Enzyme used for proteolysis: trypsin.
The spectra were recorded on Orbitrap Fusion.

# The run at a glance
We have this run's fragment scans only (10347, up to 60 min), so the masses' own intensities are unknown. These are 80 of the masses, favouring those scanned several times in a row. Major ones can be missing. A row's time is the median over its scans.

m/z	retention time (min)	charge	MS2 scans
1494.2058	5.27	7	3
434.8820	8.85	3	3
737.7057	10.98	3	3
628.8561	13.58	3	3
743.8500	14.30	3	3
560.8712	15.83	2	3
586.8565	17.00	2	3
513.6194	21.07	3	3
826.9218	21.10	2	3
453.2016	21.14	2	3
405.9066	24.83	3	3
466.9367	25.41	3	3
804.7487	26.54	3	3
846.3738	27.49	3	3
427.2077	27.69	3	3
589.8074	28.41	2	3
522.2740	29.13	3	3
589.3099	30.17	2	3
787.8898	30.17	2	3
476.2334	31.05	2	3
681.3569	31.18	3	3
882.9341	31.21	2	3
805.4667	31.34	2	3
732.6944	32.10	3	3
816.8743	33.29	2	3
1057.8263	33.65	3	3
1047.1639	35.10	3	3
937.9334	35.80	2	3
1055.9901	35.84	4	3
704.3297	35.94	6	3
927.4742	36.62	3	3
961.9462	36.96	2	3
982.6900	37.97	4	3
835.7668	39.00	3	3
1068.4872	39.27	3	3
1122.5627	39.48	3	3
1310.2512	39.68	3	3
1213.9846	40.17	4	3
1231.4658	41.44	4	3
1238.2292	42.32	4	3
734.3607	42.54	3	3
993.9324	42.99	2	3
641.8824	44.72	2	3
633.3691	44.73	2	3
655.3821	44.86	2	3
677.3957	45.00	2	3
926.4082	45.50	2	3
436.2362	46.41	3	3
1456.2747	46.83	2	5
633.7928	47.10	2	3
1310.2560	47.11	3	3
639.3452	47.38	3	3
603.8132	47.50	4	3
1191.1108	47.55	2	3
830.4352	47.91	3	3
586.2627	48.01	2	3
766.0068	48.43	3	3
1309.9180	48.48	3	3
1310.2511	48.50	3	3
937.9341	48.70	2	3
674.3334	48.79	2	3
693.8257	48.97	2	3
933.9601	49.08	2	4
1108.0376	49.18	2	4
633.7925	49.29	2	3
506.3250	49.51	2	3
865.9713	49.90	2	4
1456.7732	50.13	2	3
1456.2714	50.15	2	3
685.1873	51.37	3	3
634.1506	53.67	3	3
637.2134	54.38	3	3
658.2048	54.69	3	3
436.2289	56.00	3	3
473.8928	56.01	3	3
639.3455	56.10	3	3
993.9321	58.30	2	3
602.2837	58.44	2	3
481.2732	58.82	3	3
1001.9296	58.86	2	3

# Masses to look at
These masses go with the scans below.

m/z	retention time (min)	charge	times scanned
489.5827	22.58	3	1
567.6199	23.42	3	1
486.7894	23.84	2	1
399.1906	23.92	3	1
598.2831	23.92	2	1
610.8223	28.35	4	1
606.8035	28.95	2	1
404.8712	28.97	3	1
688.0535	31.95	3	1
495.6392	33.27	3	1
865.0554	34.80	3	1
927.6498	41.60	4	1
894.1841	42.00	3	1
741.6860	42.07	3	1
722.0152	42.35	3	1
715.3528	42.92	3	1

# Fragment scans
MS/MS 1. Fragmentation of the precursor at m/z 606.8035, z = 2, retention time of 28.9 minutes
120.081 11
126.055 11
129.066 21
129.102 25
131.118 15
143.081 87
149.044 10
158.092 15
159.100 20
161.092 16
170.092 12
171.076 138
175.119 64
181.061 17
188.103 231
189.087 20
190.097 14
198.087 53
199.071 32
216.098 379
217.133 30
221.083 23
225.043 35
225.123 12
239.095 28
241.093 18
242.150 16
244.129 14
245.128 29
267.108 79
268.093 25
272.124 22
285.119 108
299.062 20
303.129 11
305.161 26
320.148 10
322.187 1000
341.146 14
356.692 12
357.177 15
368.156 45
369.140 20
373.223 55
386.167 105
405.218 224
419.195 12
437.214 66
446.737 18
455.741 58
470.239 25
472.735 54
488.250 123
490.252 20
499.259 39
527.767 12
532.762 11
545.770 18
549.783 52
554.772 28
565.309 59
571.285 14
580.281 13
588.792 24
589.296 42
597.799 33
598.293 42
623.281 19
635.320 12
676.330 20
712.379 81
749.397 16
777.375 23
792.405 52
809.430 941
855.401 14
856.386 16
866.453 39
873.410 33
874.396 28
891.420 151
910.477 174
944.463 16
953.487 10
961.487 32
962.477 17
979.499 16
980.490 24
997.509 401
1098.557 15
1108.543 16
Possible sequences:
- NTSTPFKDFR 0.99
Annotation: 120.081 -> imm F, 158.092 -> y(1)-17, 161.092 -> internal TS-28, 171.076 -> internal TS-18, 175.119 -> y(1), 188.103 -> a(2), 189.087 -> internal TS, 198.087 -> b(2)-18, 199.071 -> b(2)-17, 216.098 -> b(2), 217.133 -> internal PF-28, 244.129 -> internal KD, 245.128 -> internal PF, 285.119 -> b(3)-18, 303.129 -> b(3), 305.161 -> y(2)-17, 322.187 -> y(2), 356.692 -> y(5)^2, 373.223 -> internal PFK, 386.167 -> b(4)-18, 405.218 -> y(6)^2, 437.214 -> y(3), 446.737 -> y(7)-18^2, 455.741 -> y(7)^2, 488.250 -> internal PFKD, 490.252 -> y(8)-18^2, 499.259 -> y(8)^2, 549.783 -> y(9)^2, 565.309 -> y(4), 597.799 -> p-18^2, 598.293 -> p-17^2, 635.320 -> internal PFKDF, 712.379 -> y(5), 792.405 -> y(6)-17, 809.430 -> y(6), 873.410 -> b(8)-18, 874.396 -> b(8)-17, 891.420 -> b(8), 910.477 -> y(7), 979.499 -> y(8)-18, 980.490 -> y(8)-17, 997.509 -> y(8), 1098.557 -> y(9)

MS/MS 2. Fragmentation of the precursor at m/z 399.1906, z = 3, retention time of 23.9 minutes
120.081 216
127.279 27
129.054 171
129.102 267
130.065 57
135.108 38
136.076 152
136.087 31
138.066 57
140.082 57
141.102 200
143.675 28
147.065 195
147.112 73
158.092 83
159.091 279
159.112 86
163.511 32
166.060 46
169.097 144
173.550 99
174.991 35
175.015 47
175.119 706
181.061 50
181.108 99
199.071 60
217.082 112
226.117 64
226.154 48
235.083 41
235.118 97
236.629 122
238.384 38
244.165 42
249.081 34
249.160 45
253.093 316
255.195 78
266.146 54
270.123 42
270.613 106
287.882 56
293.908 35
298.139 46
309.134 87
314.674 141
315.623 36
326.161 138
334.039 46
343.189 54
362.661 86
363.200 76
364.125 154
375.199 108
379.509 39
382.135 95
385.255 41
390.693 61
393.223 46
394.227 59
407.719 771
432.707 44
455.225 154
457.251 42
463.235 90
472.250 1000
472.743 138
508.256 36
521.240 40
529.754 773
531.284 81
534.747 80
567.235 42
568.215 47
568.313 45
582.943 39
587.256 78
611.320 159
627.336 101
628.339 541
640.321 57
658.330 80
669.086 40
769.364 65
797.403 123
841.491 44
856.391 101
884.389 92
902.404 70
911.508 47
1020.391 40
Possible sequences:
- HDEWRPAER 0.99
Annotation: 141.102 -> internal PA-28, 158.092 -> y(1)-17, 159.091 -> imm W, 169.097 -> internal PA, 175.119 -> y(1), 235.083 -> b(2)-18, 236.629 -> y(4)^2, 253.093 -> b(2), 298.139 -> internal PAE, 343.189 -> internal WR, 362.661 -> b(5)^2, 364.125 -> b(3)-18, 375.199 -> y(3), 382.135 -> b(3), 407.719 -> y(6)^2, 455.225 -> y(4)-17, 463.235 -> y(7)-18^2, 472.250 -> y(4), 521.240 -> y(8)-17^2, 529.754 -> y(8)^2, 568.215 -> b(4), 587.256 -> internal DEWR, 611.320 -> y(5)-17, 797.403 -> y(6)-17

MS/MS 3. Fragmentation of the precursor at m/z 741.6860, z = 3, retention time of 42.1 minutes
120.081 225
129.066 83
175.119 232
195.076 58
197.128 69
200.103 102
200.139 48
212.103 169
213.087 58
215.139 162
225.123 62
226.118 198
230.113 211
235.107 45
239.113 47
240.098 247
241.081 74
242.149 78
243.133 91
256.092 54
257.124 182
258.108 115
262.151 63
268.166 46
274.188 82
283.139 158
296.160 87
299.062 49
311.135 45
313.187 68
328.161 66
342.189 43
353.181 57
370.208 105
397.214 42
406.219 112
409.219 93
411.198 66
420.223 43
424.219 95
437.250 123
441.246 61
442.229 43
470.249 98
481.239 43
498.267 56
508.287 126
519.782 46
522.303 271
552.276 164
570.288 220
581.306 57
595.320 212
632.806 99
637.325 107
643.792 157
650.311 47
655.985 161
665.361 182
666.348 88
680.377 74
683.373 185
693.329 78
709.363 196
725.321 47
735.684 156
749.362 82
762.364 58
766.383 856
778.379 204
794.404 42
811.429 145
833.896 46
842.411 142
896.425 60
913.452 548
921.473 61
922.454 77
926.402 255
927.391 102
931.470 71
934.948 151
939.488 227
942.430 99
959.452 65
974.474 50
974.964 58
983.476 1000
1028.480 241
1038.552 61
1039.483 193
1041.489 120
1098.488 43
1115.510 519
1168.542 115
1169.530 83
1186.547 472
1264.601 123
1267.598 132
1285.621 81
Possible sequences: unknown

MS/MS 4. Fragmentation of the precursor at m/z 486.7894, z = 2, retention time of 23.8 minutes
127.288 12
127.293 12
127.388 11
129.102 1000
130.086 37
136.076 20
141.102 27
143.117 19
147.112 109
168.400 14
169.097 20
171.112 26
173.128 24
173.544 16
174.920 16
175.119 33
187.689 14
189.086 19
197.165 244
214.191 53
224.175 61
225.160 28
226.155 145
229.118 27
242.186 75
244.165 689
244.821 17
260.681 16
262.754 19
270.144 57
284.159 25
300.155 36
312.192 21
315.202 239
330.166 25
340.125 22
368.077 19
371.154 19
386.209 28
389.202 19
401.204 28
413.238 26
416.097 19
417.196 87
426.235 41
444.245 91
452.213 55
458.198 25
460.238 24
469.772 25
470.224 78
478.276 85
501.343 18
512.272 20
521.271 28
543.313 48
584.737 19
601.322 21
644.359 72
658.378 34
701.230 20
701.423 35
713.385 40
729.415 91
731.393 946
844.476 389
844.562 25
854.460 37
Possible sequences:
- KISTVEAPK 0.99
Annotation: 129.102 -> y(1)-18, 130.086 -> y(1)-17, 141.102 -> internal AP-28, 147.112 -> y(1), 169.097 -> internal AP, 189.086 -> internal ST, 214.191 -> a(2), 224.175 -> b(2)-18, 225.160 -> b(2)-17, 226.155 -> y(2)-18, 229.118 -> internal VE, 242.186 -> b(2), 244.165 -> y(2), 300.155 -> internal VEA, 312.192 -> b(3)-17, 315.202 -> y(3), 330.166 -> internal TVE, 401.204 -> internal TVEA, 413.238 -> b(4)-17, 417.196 -> internal STVE, 426.235 -> y(4)-18, 444.245 -> y(4), 478.276 -> p-17^2, 543.313 -> y(5), 644.359 -> y(6), 658.378 -> b(6), 701.423 -> a(7), 713.385 -> y(7)-18, 729.415 -> b(7), 731.393 -> y(7), 844.476 -> y(8)

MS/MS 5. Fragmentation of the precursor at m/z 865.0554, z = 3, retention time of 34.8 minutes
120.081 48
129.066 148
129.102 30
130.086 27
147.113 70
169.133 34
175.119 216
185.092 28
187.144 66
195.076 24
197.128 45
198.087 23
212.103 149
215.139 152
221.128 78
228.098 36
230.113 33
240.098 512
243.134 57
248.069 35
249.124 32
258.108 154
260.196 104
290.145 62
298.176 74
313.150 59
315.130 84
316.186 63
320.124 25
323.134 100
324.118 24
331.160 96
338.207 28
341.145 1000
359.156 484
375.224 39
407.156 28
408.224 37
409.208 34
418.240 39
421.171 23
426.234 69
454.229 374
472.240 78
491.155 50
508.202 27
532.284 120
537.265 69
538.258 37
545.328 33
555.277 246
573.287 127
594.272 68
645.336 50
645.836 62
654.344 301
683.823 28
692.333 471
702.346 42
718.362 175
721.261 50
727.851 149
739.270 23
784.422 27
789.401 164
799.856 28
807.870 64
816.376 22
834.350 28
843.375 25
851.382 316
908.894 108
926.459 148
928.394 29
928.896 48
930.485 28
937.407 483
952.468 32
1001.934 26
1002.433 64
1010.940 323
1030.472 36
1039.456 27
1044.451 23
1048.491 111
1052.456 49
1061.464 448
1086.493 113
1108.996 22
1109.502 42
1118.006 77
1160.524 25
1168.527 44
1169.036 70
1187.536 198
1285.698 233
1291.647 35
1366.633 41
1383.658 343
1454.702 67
Possible sequences:
- (+42.01)-SQTLTFGDSC(+57.02)APVTC(+57.02)HAWNKDR 0.99
Annotation: 120.081 -> imm F, 169.133 -> internal PV-28, 175.119 -> y(1), 187.144 -> internal TL-28, 197.128 -> internal PV, 215.139 -> internal TL, 221.128 -> internal TF-28, 230.113 -> a(2), 240.098 -> b(2)-18, 248.069 -> internal SC(+57.02), 249.124 -> internal TF, 258.108 -> b(2), 290.145 -> y(2), 298.176 -> internal PVT, 316.186 -> internal TLT, 320.124 -> internal FGD, 331.160 -> a(3), 341.145 -> b(3)-18, 359.156 -> b(3), 407.156 -> internal FGDS, 418.240 -> y(3), 421.171 -> internal TFGD, 454.229 -> b(4)-18, 472.240 -> b(4), 532.284 -> y(4), 555.277 -> b(5)-18, 573.287 -> b(5), 594.272 -> y(9)^2, 683.823 -> y(11)-17^2, 692.333 -> y(11)^2, 702.346 -> b(6)-18, 718.362 -> y(5), 727.851 -> y(12)^2, 789.401 -> y(6), 807.870 -> y(13)^2, 851.382 -> y(14)^2, 908.894 -> y(15)^2, 926.459 -> y(7), 928.394 -> y(16)-18^2, 928.896 -> y(16)-17^2, 937.407 -> y(16)^2, 1001.934 -> y(17)-18^2, 1002.433 -> y(17)-17^2, 1010.940 -> y(17)^2, 1052.456 -> y(18)-18^2, 1061.464 -> y(18)^2, 1086.493 -> y(8), 1108.996 -> y(19)-18^2, 1109.502 -> y(19)-17^2, 1118.006 -> y(19)^2, 1168.527 -> y(20)^2, 1169.036 -> y(20)^2 13C, 1187.536 -> y(9), 1366.633 -> y(11)-17, 1383.658 -> y(11), 1454.702 -> y(12)

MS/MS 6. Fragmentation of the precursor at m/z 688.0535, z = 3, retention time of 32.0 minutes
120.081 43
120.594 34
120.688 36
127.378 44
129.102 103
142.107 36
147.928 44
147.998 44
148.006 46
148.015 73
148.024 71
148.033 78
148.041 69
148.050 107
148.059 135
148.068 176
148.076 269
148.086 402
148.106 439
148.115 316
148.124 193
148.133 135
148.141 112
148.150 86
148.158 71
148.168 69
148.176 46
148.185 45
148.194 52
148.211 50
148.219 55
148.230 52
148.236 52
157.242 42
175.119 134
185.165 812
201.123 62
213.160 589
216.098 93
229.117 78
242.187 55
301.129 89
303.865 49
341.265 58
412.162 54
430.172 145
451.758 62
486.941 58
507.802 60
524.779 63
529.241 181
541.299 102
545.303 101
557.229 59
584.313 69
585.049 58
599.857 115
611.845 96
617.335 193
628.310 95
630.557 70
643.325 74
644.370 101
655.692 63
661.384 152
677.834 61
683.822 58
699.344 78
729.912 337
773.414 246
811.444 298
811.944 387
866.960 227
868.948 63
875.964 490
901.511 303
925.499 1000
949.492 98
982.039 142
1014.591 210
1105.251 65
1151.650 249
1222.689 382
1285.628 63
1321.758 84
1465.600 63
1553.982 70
Possible sequences:
- VLVEYHVAHLKEVEQLR 0.99
Annotation: 175.119 -> y(1), 185.165 -> a(2), 201.123 -> internal VE-28, 213.160 -> b(2), 229.117 -> internal VE, 242.187 -> internal LK, 301.129 -> internal YH, 412.162 -> internal EYH-18, 430.172 -> internal EYH, 507.802 -> y(8)^2, 524.779 -> b(9)^2, 529.241 -> internal VEYH, 545.303 -> y(4), 584.313 -> y(14)^3, 611.845 -> y(10)^2, 617.335 -> y(15)^3, 644.370 -> y(5), 661.384 -> y(11)^2, 729.912 -> y(12)^2, 773.414 -> y(6), 811.444 -> y(13)^2, 811.944 -> y(13)^2 13C, 866.960 -> y(14)-18^2, 875.964 -> y(14)^2, 901.511 -> y(7), 925.499 -> y(15)^2, 982.039 -> y(16)^2, 1014.591 -> y(8), 1151.650 -> y(9), 1222.689 -> y(10), 1321.758 -> y(11)

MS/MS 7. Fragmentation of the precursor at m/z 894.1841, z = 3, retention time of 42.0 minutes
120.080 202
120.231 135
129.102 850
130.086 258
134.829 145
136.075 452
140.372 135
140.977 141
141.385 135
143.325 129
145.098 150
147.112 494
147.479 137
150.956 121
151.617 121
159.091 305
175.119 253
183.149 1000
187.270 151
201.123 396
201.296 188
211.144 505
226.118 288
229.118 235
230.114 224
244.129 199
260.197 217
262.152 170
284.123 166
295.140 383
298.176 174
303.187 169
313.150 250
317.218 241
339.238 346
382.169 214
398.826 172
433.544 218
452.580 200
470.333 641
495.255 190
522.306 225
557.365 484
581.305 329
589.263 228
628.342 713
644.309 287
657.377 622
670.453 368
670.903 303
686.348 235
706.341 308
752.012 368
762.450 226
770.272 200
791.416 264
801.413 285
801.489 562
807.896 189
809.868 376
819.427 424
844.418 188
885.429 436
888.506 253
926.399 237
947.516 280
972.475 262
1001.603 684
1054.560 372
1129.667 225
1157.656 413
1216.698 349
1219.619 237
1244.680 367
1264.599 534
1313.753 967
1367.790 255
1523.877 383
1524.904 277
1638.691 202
Possible sequences:
- ESDKFVLKPIPLPSQSLMLSPLIK 0.99
Annotation: 120.080 -> imm F, 129.102 -> y(1)-18, 130.086 -> y(1)-17, 147.112 -> y(1), 260.197 -> y(2), 295.140 -> internal PSQ-18, 298.176 -> internal LPS, 313.150 -> internal PSQ, 339.238 -> internal LKP, 470.333 -> y(4), 557.365 -> y(5), 589.263 -> b(5)-18, 644.309 -> internal PSQSLM, 657.377 -> y(12)^2, 670.453 -> y(6), 706.341 -> b(6), 762.450 -> y(14)^2, 801.413 -> b(7)-18, 801.489 -> y(7), 819.427 -> b(7), 888.506 -> p-17^3, 947.516 -> b(8), 1001.603 -> y(9), 1129.667 -> y(10), 1157.656 -> b(10), 1216.698 -> y(11), 1313.753 -> y(12), 1367.790 -> b(12), 1523.877 -> y(14)

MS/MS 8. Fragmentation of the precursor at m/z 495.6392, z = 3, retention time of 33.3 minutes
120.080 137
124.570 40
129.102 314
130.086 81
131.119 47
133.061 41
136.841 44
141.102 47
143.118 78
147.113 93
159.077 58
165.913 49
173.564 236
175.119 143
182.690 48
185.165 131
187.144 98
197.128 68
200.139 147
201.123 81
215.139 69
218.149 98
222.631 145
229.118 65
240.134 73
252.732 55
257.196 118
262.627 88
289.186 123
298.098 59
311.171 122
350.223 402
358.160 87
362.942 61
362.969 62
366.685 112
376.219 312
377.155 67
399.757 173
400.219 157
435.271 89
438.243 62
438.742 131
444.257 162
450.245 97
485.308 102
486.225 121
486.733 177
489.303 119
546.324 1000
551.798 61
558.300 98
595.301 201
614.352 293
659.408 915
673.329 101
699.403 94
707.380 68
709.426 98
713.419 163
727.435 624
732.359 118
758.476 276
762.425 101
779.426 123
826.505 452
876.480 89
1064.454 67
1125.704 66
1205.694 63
Possible sequences:
- KKLDEIVLGLSAAK 0.99
Annotation: 129.102 -> b(2)^2, 130.086 -> y(1)-17, 147.113 -> y(1), 159.077 -> internal SA, 200.139 -> y(2)-18, 201.123 -> y(2)-17, 218.149 -> y(2), 229.118 -> internal LD, 257.196 -> b(2), 289.186 -> y(3), 358.160 -> internal LDE, 376.219 -> y(4), 485.308 -> b(4), 489.303 -> y(5), 546.324 -> y(6), 614.352 -> b(5), 659.408 -> y(7), 709.426 -> b(6)-18, 727.435 -> b(6), 758.476 -> y(8), 826.505 -> b(7)

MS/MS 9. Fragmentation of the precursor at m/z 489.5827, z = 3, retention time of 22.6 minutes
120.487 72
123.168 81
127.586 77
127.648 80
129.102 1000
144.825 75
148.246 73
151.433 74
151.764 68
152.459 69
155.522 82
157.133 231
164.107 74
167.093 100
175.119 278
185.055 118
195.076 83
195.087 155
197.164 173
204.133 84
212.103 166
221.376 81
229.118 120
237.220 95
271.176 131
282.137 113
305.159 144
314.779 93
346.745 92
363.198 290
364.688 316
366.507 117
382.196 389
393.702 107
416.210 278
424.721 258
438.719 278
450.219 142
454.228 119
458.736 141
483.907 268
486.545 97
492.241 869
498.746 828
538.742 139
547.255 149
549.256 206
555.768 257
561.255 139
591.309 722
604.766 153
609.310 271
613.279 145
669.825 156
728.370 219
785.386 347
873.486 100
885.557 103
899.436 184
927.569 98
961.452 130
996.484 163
Possible sequences:
- KLDNPNGHVETSR 0.99
Annotation: 167.093 -> internal GH-28, 175.119 -> y(1), 195.087 -> internal GH, 212.103 -> internal NP, 229.118 -> internal LD, 363.198 -> y(3), 364.688 -> y(6)^2, 438.719 -> b(8)^2, 450.219 -> y(8)^2, 454.228 -> b(4)-17, 483.907 -> p-17^3, 492.241 -> y(4), 498.746 -> y(9)^2, 547.255 -> y(10)-17^2, 555.768 -> y(10)^2, 591.309 -> y(5), 604.766 -> y(11)-17^2, 613.279 -> y(11)^2, 669.825 -> y(12)^2, 728.370 -> y(6), 785.386 -> y(7), 899.436 -> y(8), 996.484 -> y(9)

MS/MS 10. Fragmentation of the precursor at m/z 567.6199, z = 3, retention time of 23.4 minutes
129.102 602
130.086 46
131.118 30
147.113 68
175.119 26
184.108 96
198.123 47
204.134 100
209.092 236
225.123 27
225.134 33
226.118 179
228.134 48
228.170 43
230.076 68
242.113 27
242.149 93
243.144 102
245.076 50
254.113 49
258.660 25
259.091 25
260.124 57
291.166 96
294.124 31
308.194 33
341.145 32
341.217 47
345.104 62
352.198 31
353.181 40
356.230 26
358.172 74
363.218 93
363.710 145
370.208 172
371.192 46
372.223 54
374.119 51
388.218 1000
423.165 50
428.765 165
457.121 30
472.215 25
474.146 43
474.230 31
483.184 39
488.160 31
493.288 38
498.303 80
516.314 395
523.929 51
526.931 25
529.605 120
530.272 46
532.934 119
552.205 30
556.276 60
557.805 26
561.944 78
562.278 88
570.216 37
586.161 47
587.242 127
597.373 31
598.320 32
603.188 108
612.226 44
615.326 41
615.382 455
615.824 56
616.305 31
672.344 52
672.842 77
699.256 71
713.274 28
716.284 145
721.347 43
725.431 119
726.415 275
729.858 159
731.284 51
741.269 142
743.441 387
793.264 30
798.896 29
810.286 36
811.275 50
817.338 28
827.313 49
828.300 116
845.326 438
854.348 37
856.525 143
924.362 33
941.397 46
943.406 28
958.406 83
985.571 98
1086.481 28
Possible sequences:
- NKDNDEEIQVKPSGK 0.99
Annotation: 129.102 -> y(1)-18, 130.086 -> y(1)-17, 147.113 -> y(1), 204.134 -> y(2), 225.134 -> b(2)-18, 226.118 -> b(2)-17, 228.134 -> internal QV, 228.170 -> internal VK, 230.076 -> internal DN, 242.113 -> internal PSG, 242.149 -> internal IQ, 243.144 -> b(2), 245.076 -> internal DE, 258.660 -> y(5)^2, 259.091 -> internal EE, 291.166 -> y(3), 294.124 -> b(5)^2, 308.194 -> y(6)^2, 341.145 -> b(3)-17, 341.217 -> internal IQV, 345.104 -> internal DND, 356.230 -> internal QVK, 358.172 -> b(3), 363.218 -> y(7)-18^2, 363.710 -> y(7)-17^2, 370.208 -> y(4)-18, 371.192 -> y(4)-17, 372.223 -> y(7)^2, 374.119 -> internal DEE, 388.218 -> y(4), 423.165 -> b(7)^2, 428.765 -> y(8)^2, 472.215 -> b(4), 474.146 -> internal DNDE, 488.160 -> internal NDEE, 493.288 -> y(9)^2, 498.303 -> y(5)-18, 516.314 -> y(5), 529.605 -> y(14)^3, 557.805 -> y(10)^2, 561.944 -> p-17^3, 562.278 -> p-17^3 13C, 570.216 -> b(5)-17, 587.242 -> b(5), 597.373 -> y(6)-18, 615.326 -> y(11)^2, 615.382 -> y(6), 615.824 -> y(11)^2 13C, 672.344 -> y(12)^2, 672.842 -> y(12)^2 13C, 699.256 -> b(6)-17, 716.284 -> b(6), 721.347 -> y(13)-17^2, 725.431 -> y(7)-18, 726.415 -> y(7)-17, 729.858 -> y(13)^2, 743.441 -> y(7), 827.313 -> b(7)-18, 828.300 -> b(7)-17, 845.326 -> b(7), 856.525 -> y(8), 958.406 -> b(8), 985.571 -> y(9)

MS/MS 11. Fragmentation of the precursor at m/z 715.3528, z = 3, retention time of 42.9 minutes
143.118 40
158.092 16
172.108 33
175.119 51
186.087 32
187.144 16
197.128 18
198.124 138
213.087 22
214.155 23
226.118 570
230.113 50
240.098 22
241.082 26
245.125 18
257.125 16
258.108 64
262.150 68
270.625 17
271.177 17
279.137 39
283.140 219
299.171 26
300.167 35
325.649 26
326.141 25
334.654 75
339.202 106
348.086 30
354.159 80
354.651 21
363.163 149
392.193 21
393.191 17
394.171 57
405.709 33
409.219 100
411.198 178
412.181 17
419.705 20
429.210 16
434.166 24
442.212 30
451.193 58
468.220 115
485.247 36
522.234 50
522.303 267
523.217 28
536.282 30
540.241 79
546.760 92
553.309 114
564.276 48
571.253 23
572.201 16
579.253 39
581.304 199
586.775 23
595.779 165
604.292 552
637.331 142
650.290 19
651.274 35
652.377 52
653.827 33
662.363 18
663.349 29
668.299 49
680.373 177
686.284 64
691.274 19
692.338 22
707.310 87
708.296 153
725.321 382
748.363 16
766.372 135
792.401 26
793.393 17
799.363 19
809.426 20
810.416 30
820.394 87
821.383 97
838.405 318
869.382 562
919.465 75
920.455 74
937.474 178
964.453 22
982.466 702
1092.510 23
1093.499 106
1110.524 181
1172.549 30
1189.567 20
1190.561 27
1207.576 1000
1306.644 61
Possible sequences:
- QEPGQQGIVPQLCEDLFSR 0.99
Annotation: 158.092 -> y(1)-17, 175.119 -> y(1), 186.087 -> internal GQ, 197.128 -> internal VP, 198.124 -> internal PQ-28, 226.118 -> internal PQ, 230.113 -> a(2), 240.098 -> b(2)-18, 241.082 -> b(2)-17, 245.125 -> y(2)-17, 257.125 -> internal QQ, 258.108 -> b(2), 262.150 -> y(2), 283.140 -> internal PGQ, 299.171 -> internal QGI, 339.202 -> internal PQL, 348.086 -> internal CED, 392.193 -> y(3)-17, 394.171 -> b(4)-18, 409.219 -> y(3), 411.198 -> internal PGQQ, 412.181 -> b(4), 442.212 -> internal PQLC, 468.220 -> internal PGQQG, 522.234 -> b(5)-18, 522.303 -> y(4), 523.217 -> b(5)-17, 540.241 -> b(5), 546.760 -> y(9)-18^2, 571.253 -> internal PQLCE, 581.304 -> internal PGQQGI, 595.779 -> y(10)-17^2, 604.292 -> y(10)^2, 637.331 -> y(5), 650.290 -> b(6)-18, 651.274 -> b(6)-17, 653.827 -> y(11)^2, 668.299 -> b(6), 686.284 -> internal PQLCED, 707.310 -> b(7)-18, 708.296 -> b(7)-17, 725.321 -> b(7), 748.363 -> y(6)-18, 766.372 -> y(6), 810.416 -> a(8), 820.394 -> b(8)-18, 821.383 -> b(8)-17, 838.405 -> b(8), 869.382 -> y(7), 919.465 -> b(9)-18, 920.455 -> b(9)-17, 937.474 -> b(9), 964.453 -> y(8)-18, 982.466 -> y(8), 1092.510 -> y(9)-18, 1093.499 -> y(9)-17, 1110.524 -> y(9), 1189.567 -> y(10)-18, 1190.561 -> y(10)-17, 1207.576 -> y(10), 1306.644 -> y(11)

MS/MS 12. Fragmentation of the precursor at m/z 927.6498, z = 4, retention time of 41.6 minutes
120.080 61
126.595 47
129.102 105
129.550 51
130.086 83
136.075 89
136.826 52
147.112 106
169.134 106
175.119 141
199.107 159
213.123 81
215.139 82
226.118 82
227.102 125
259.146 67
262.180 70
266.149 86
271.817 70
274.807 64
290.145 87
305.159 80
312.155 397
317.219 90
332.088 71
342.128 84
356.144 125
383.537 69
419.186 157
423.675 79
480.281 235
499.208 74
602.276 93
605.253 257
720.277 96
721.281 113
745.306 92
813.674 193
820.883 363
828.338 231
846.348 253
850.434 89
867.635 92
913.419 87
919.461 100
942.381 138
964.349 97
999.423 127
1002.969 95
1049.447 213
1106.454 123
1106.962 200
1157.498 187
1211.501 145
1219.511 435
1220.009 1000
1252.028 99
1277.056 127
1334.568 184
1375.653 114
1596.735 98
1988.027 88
Possible sequences:
- DEKDEQTPVDLPEDTLLRFDEEEEDDADEDR 0.90
Annotation: 120.080 -> imm F, 175.119 -> y(1), 290.145 -> y(2), 312.155 -> internal PVD, 342.128 -> internal PED, 356.144 -> b(3)-17, 419.186 -> y(3), 423.675 -> b(7)^2, 605.253 -> y(5), 720.277 -> y(6), 745.306 -> b(6), 828.338 -> b(7)-18, 846.348 -> b(7), 913.419 -> b(16)^2, 964.349 -> y(8), 1106.454 -> y(18)^2, 1106.962 -> y(18)^2 13C, 1157.498 -> b(10), 1219.511 -> y(20)^2, 1220.009 -> y(20)^2 13C

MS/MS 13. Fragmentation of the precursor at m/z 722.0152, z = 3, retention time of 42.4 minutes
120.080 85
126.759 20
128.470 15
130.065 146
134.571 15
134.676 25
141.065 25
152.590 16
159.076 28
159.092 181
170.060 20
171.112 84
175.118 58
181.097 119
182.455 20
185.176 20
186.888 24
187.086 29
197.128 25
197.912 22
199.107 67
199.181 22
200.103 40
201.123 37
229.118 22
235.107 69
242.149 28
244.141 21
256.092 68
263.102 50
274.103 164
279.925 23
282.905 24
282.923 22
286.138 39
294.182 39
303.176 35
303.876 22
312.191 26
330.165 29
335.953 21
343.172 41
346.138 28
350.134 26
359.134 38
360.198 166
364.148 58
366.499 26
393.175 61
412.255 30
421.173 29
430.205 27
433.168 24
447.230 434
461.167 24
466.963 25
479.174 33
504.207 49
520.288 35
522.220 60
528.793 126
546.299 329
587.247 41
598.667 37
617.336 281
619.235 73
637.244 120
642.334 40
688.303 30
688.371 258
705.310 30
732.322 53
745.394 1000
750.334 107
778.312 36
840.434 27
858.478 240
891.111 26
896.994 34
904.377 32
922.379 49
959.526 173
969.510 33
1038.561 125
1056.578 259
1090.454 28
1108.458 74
Possible sequences:
- ASDFTDIGDWPTLGAAVSGGAR 0.99
Annotation: 120.080 -> imm F, 141.065 -> b(2)-18, 159.076 -> b(2), 159.092 -> imm W, 171.112 -> internal IG, 175.118 -> y(1), 181.097 -> internal PT-18, 199.107 -> internal PT, 200.103 -> internal GAA, 201.123 -> internal DI-28, 229.118 -> internal DI, 235.107 -> internal DF-28, 242.149 -> internal LGA, 256.092 -> b(3)-18, 263.102 -> internal DF, 274.103 -> b(3), 286.138 -> internal DIG, 294.182 -> internal PTL-18, 303.176 -> y(3), 312.191 -> internal PTL, 330.165 -> internal TDI, 343.172 -> y(4)-17, 346.138 -> internal DFT-18, 350.134 -> internal SDF, 359.134 -> internal GDW, 360.198 -> y(4), 364.148 -> internal DFT, 393.175 -> a(4), 421.173 -> b(4), 430.205 -> y(5)-17, 447.230 -> y(5), 479.174 -> internal DFTD, 504.207 -> b(5)-18, 522.220 -> b(5), 528.793 -> y(12)^2, 546.299 -> y(6), 617.336 -> y(7), 619.235 -> b(6)-18, 637.244 -> b(6), 688.371 -> y(8), 732.322 -> b(7)-18, 745.394 -> y(9), 750.334 -> b(7), 858.478 -> y(10), 922.379 -> b(9), 959.526 -> y(11), 1038.561 -> y(12)-18, 1056.578 -> y(12), 1090.454 -> b(10)-18, 1108.458 -> b(10)

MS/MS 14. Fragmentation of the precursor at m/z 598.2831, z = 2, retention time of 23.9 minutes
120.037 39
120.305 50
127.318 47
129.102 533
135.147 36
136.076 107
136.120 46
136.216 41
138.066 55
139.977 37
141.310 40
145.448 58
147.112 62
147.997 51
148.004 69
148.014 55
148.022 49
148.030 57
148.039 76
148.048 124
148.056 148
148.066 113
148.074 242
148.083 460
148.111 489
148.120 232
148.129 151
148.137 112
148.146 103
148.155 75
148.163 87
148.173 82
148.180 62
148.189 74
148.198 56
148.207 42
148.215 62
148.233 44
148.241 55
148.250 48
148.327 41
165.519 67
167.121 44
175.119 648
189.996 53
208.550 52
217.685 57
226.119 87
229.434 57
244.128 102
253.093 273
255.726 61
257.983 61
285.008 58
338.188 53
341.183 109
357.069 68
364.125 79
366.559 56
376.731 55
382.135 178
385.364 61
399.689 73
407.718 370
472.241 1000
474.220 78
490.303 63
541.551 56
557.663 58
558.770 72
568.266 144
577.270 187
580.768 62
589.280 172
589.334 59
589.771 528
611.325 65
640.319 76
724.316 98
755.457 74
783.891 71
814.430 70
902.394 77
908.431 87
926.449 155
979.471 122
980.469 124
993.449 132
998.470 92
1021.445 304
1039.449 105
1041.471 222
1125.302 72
The same neutral mass as scan 2, at another charge and at about the same time. Shared peaks include that scan's b(2), b(3), y(1) and y(6)^2.
Possible sequences:
- HDEWRPAER 0.85
Annotation: 175.119 -> y(1), 253.093 -> b(2), 364.125 -> b(3)-18, 382.135 -> b(3), 407.718 -> y(6)^2, 472.241 -> y(7)^2, 589.280 -> p-18^2, 589.771 -> p-17^2, 611.325 -> y(5)-17, 724.316 -> b(5), 814.430 -> y(6), 926.449 -> y(7)-17, 993.449 -> a(8), 1021.445 -> b(8), 1041.471 -> y(8)-17

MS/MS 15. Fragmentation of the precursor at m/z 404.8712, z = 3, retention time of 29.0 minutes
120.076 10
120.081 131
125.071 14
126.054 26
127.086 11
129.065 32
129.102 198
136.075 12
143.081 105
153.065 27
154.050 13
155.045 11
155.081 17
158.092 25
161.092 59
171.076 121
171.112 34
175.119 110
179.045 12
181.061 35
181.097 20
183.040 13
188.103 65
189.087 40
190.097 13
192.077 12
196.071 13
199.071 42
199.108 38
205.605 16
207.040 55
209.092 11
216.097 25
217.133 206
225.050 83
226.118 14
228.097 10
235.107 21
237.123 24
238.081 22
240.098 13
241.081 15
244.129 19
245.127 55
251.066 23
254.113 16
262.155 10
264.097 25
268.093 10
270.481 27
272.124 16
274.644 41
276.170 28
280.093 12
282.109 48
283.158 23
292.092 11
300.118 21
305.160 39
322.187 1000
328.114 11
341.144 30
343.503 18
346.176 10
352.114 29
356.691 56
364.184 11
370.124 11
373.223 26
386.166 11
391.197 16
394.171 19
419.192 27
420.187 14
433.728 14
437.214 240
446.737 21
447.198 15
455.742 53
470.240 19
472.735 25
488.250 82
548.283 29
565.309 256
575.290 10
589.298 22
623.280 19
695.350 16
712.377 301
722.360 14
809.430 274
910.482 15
Same neutral mass as scan 1, in a different charge state and at about the same time. Shared peaks include scan 1's y(2), y(3), y(4), y(5), y(5)^2, y(6), y(7) and y(7)^2.
Possible sequences:
- NTSTPFKDFR 0.99
Annotation: 120.081 -> imm F, 158.092 -> y(1)-17, 161.092 -> internal TS-28, 171.076 -> internal TS-18, 171.112 -> internal TP-28, 175.119 -> y(1), 181.097 -> internal TP-18, 188.103 -> a(2), 189.087 -> internal TS, 199.071 -> b(2)-17, 199.108 -> internal TP, 216.097 -> b(2), 217.133 -> internal PF-28, 244.129 -> internal KD, 245.127 -> internal PF, 274.644 -> y(4)-17^2, 276.170 -> internal FK, 283.158 -> y(4)^2, 305.160 -> y(2)-17, 322.187 -> y(2), 346.176 -> internal TPF, 356.691 -> y(5)^2, 373.223 -> internal PFK, 386.166 -> b(4)-18, 391.197 -> internal FKD, 420.187 -> y(3)-17, 437.214 -> y(3), 446.737 -> y(7)-18^2, 455.742 -> y(7)^2, 488.250 -> internal PFKD, 548.283 -> y(4)-17, 565.309 -> y(4), 695.350 -> y(5)-17, 712.377 -> y(5), 809.430 -> y(6), 910.482 -> y(7)

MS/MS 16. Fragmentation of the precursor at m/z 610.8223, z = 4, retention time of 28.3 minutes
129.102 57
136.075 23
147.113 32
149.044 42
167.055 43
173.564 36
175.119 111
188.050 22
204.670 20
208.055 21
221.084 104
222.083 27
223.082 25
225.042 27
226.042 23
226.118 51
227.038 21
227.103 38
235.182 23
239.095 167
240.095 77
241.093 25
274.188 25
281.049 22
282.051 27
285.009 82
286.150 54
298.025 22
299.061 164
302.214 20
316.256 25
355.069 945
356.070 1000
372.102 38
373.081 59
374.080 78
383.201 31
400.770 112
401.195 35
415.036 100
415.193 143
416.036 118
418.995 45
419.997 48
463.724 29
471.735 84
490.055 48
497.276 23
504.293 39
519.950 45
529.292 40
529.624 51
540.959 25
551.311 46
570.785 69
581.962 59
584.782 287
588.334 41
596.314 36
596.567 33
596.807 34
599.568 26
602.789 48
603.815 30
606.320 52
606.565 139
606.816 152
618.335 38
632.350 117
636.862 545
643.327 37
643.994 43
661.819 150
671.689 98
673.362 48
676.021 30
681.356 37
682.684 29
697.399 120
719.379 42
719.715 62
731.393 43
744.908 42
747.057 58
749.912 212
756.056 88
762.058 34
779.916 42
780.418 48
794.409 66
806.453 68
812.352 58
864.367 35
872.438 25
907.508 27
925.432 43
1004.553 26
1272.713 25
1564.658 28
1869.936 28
Possible sequences:
- REEREEIPEPGPPARPSIPQR 0.99
Annotation: 175.119 -> y(1), 286.150 -> b(2), 383.201 -> y(3)-17, 415.193 -> b(3), 471.735 -> b(7)^2, 551.311 -> y(10)-17^2, 581.962 -> b(15)^3, 584.782 -> b(9)^2, 588.334 -> y(11)^2, 606.320 -> p-18^4, 606.565 -> p-17^4, 606.816 -> p-17^4 13C, 636.862 -> y(12)^2, 643.327 -> b(17)^3, 661.819 -> b(11)^2, 697.399 -> y(6), 749.912 -> y(14)^2, 756.056 -> b(20)^3, 762.058 -> y(20)^3, 806.453 -> y(15)^2, 812.352 -> b(6)-17, 872.438 -> b(15)^2, 907.508 -> y(8)-17, 925.432 -> b(7)-17, 1004.553 -> y(9)-17, 1272.713 -> y(12)

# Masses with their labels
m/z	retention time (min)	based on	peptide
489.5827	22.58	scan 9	KLDNPNGHVETSR
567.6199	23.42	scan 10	NKDNDEEIQVKPSGK
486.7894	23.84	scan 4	KISTVEAPK
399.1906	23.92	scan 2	HDEWRPAER
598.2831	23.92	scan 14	HDEWRPAER
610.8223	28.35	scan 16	REEREEIPEPGPPARPSIPQR
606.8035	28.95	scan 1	NTSTPFKDFR
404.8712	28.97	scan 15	NTSTPFKDFR
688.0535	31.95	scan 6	VLVEYHVAHLKEVEQLR
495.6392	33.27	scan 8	KKLDEIVLGLSAAK
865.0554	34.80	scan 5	(+42.01)-SQTLTFGDSC(+57.02)APVTC(+57.02)HAWNKDR
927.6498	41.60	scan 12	DEKDEQTPVDLPEDTLLRFDEEEEDDADEDR
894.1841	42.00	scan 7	ESDKFVLKPIPLPSQSLMLSPLIK
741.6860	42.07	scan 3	unlabelled
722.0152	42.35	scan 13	ASDFTDIGDWPTLGAAVSGGAR
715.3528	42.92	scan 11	QEPGQQGIVPQLCEDLFSR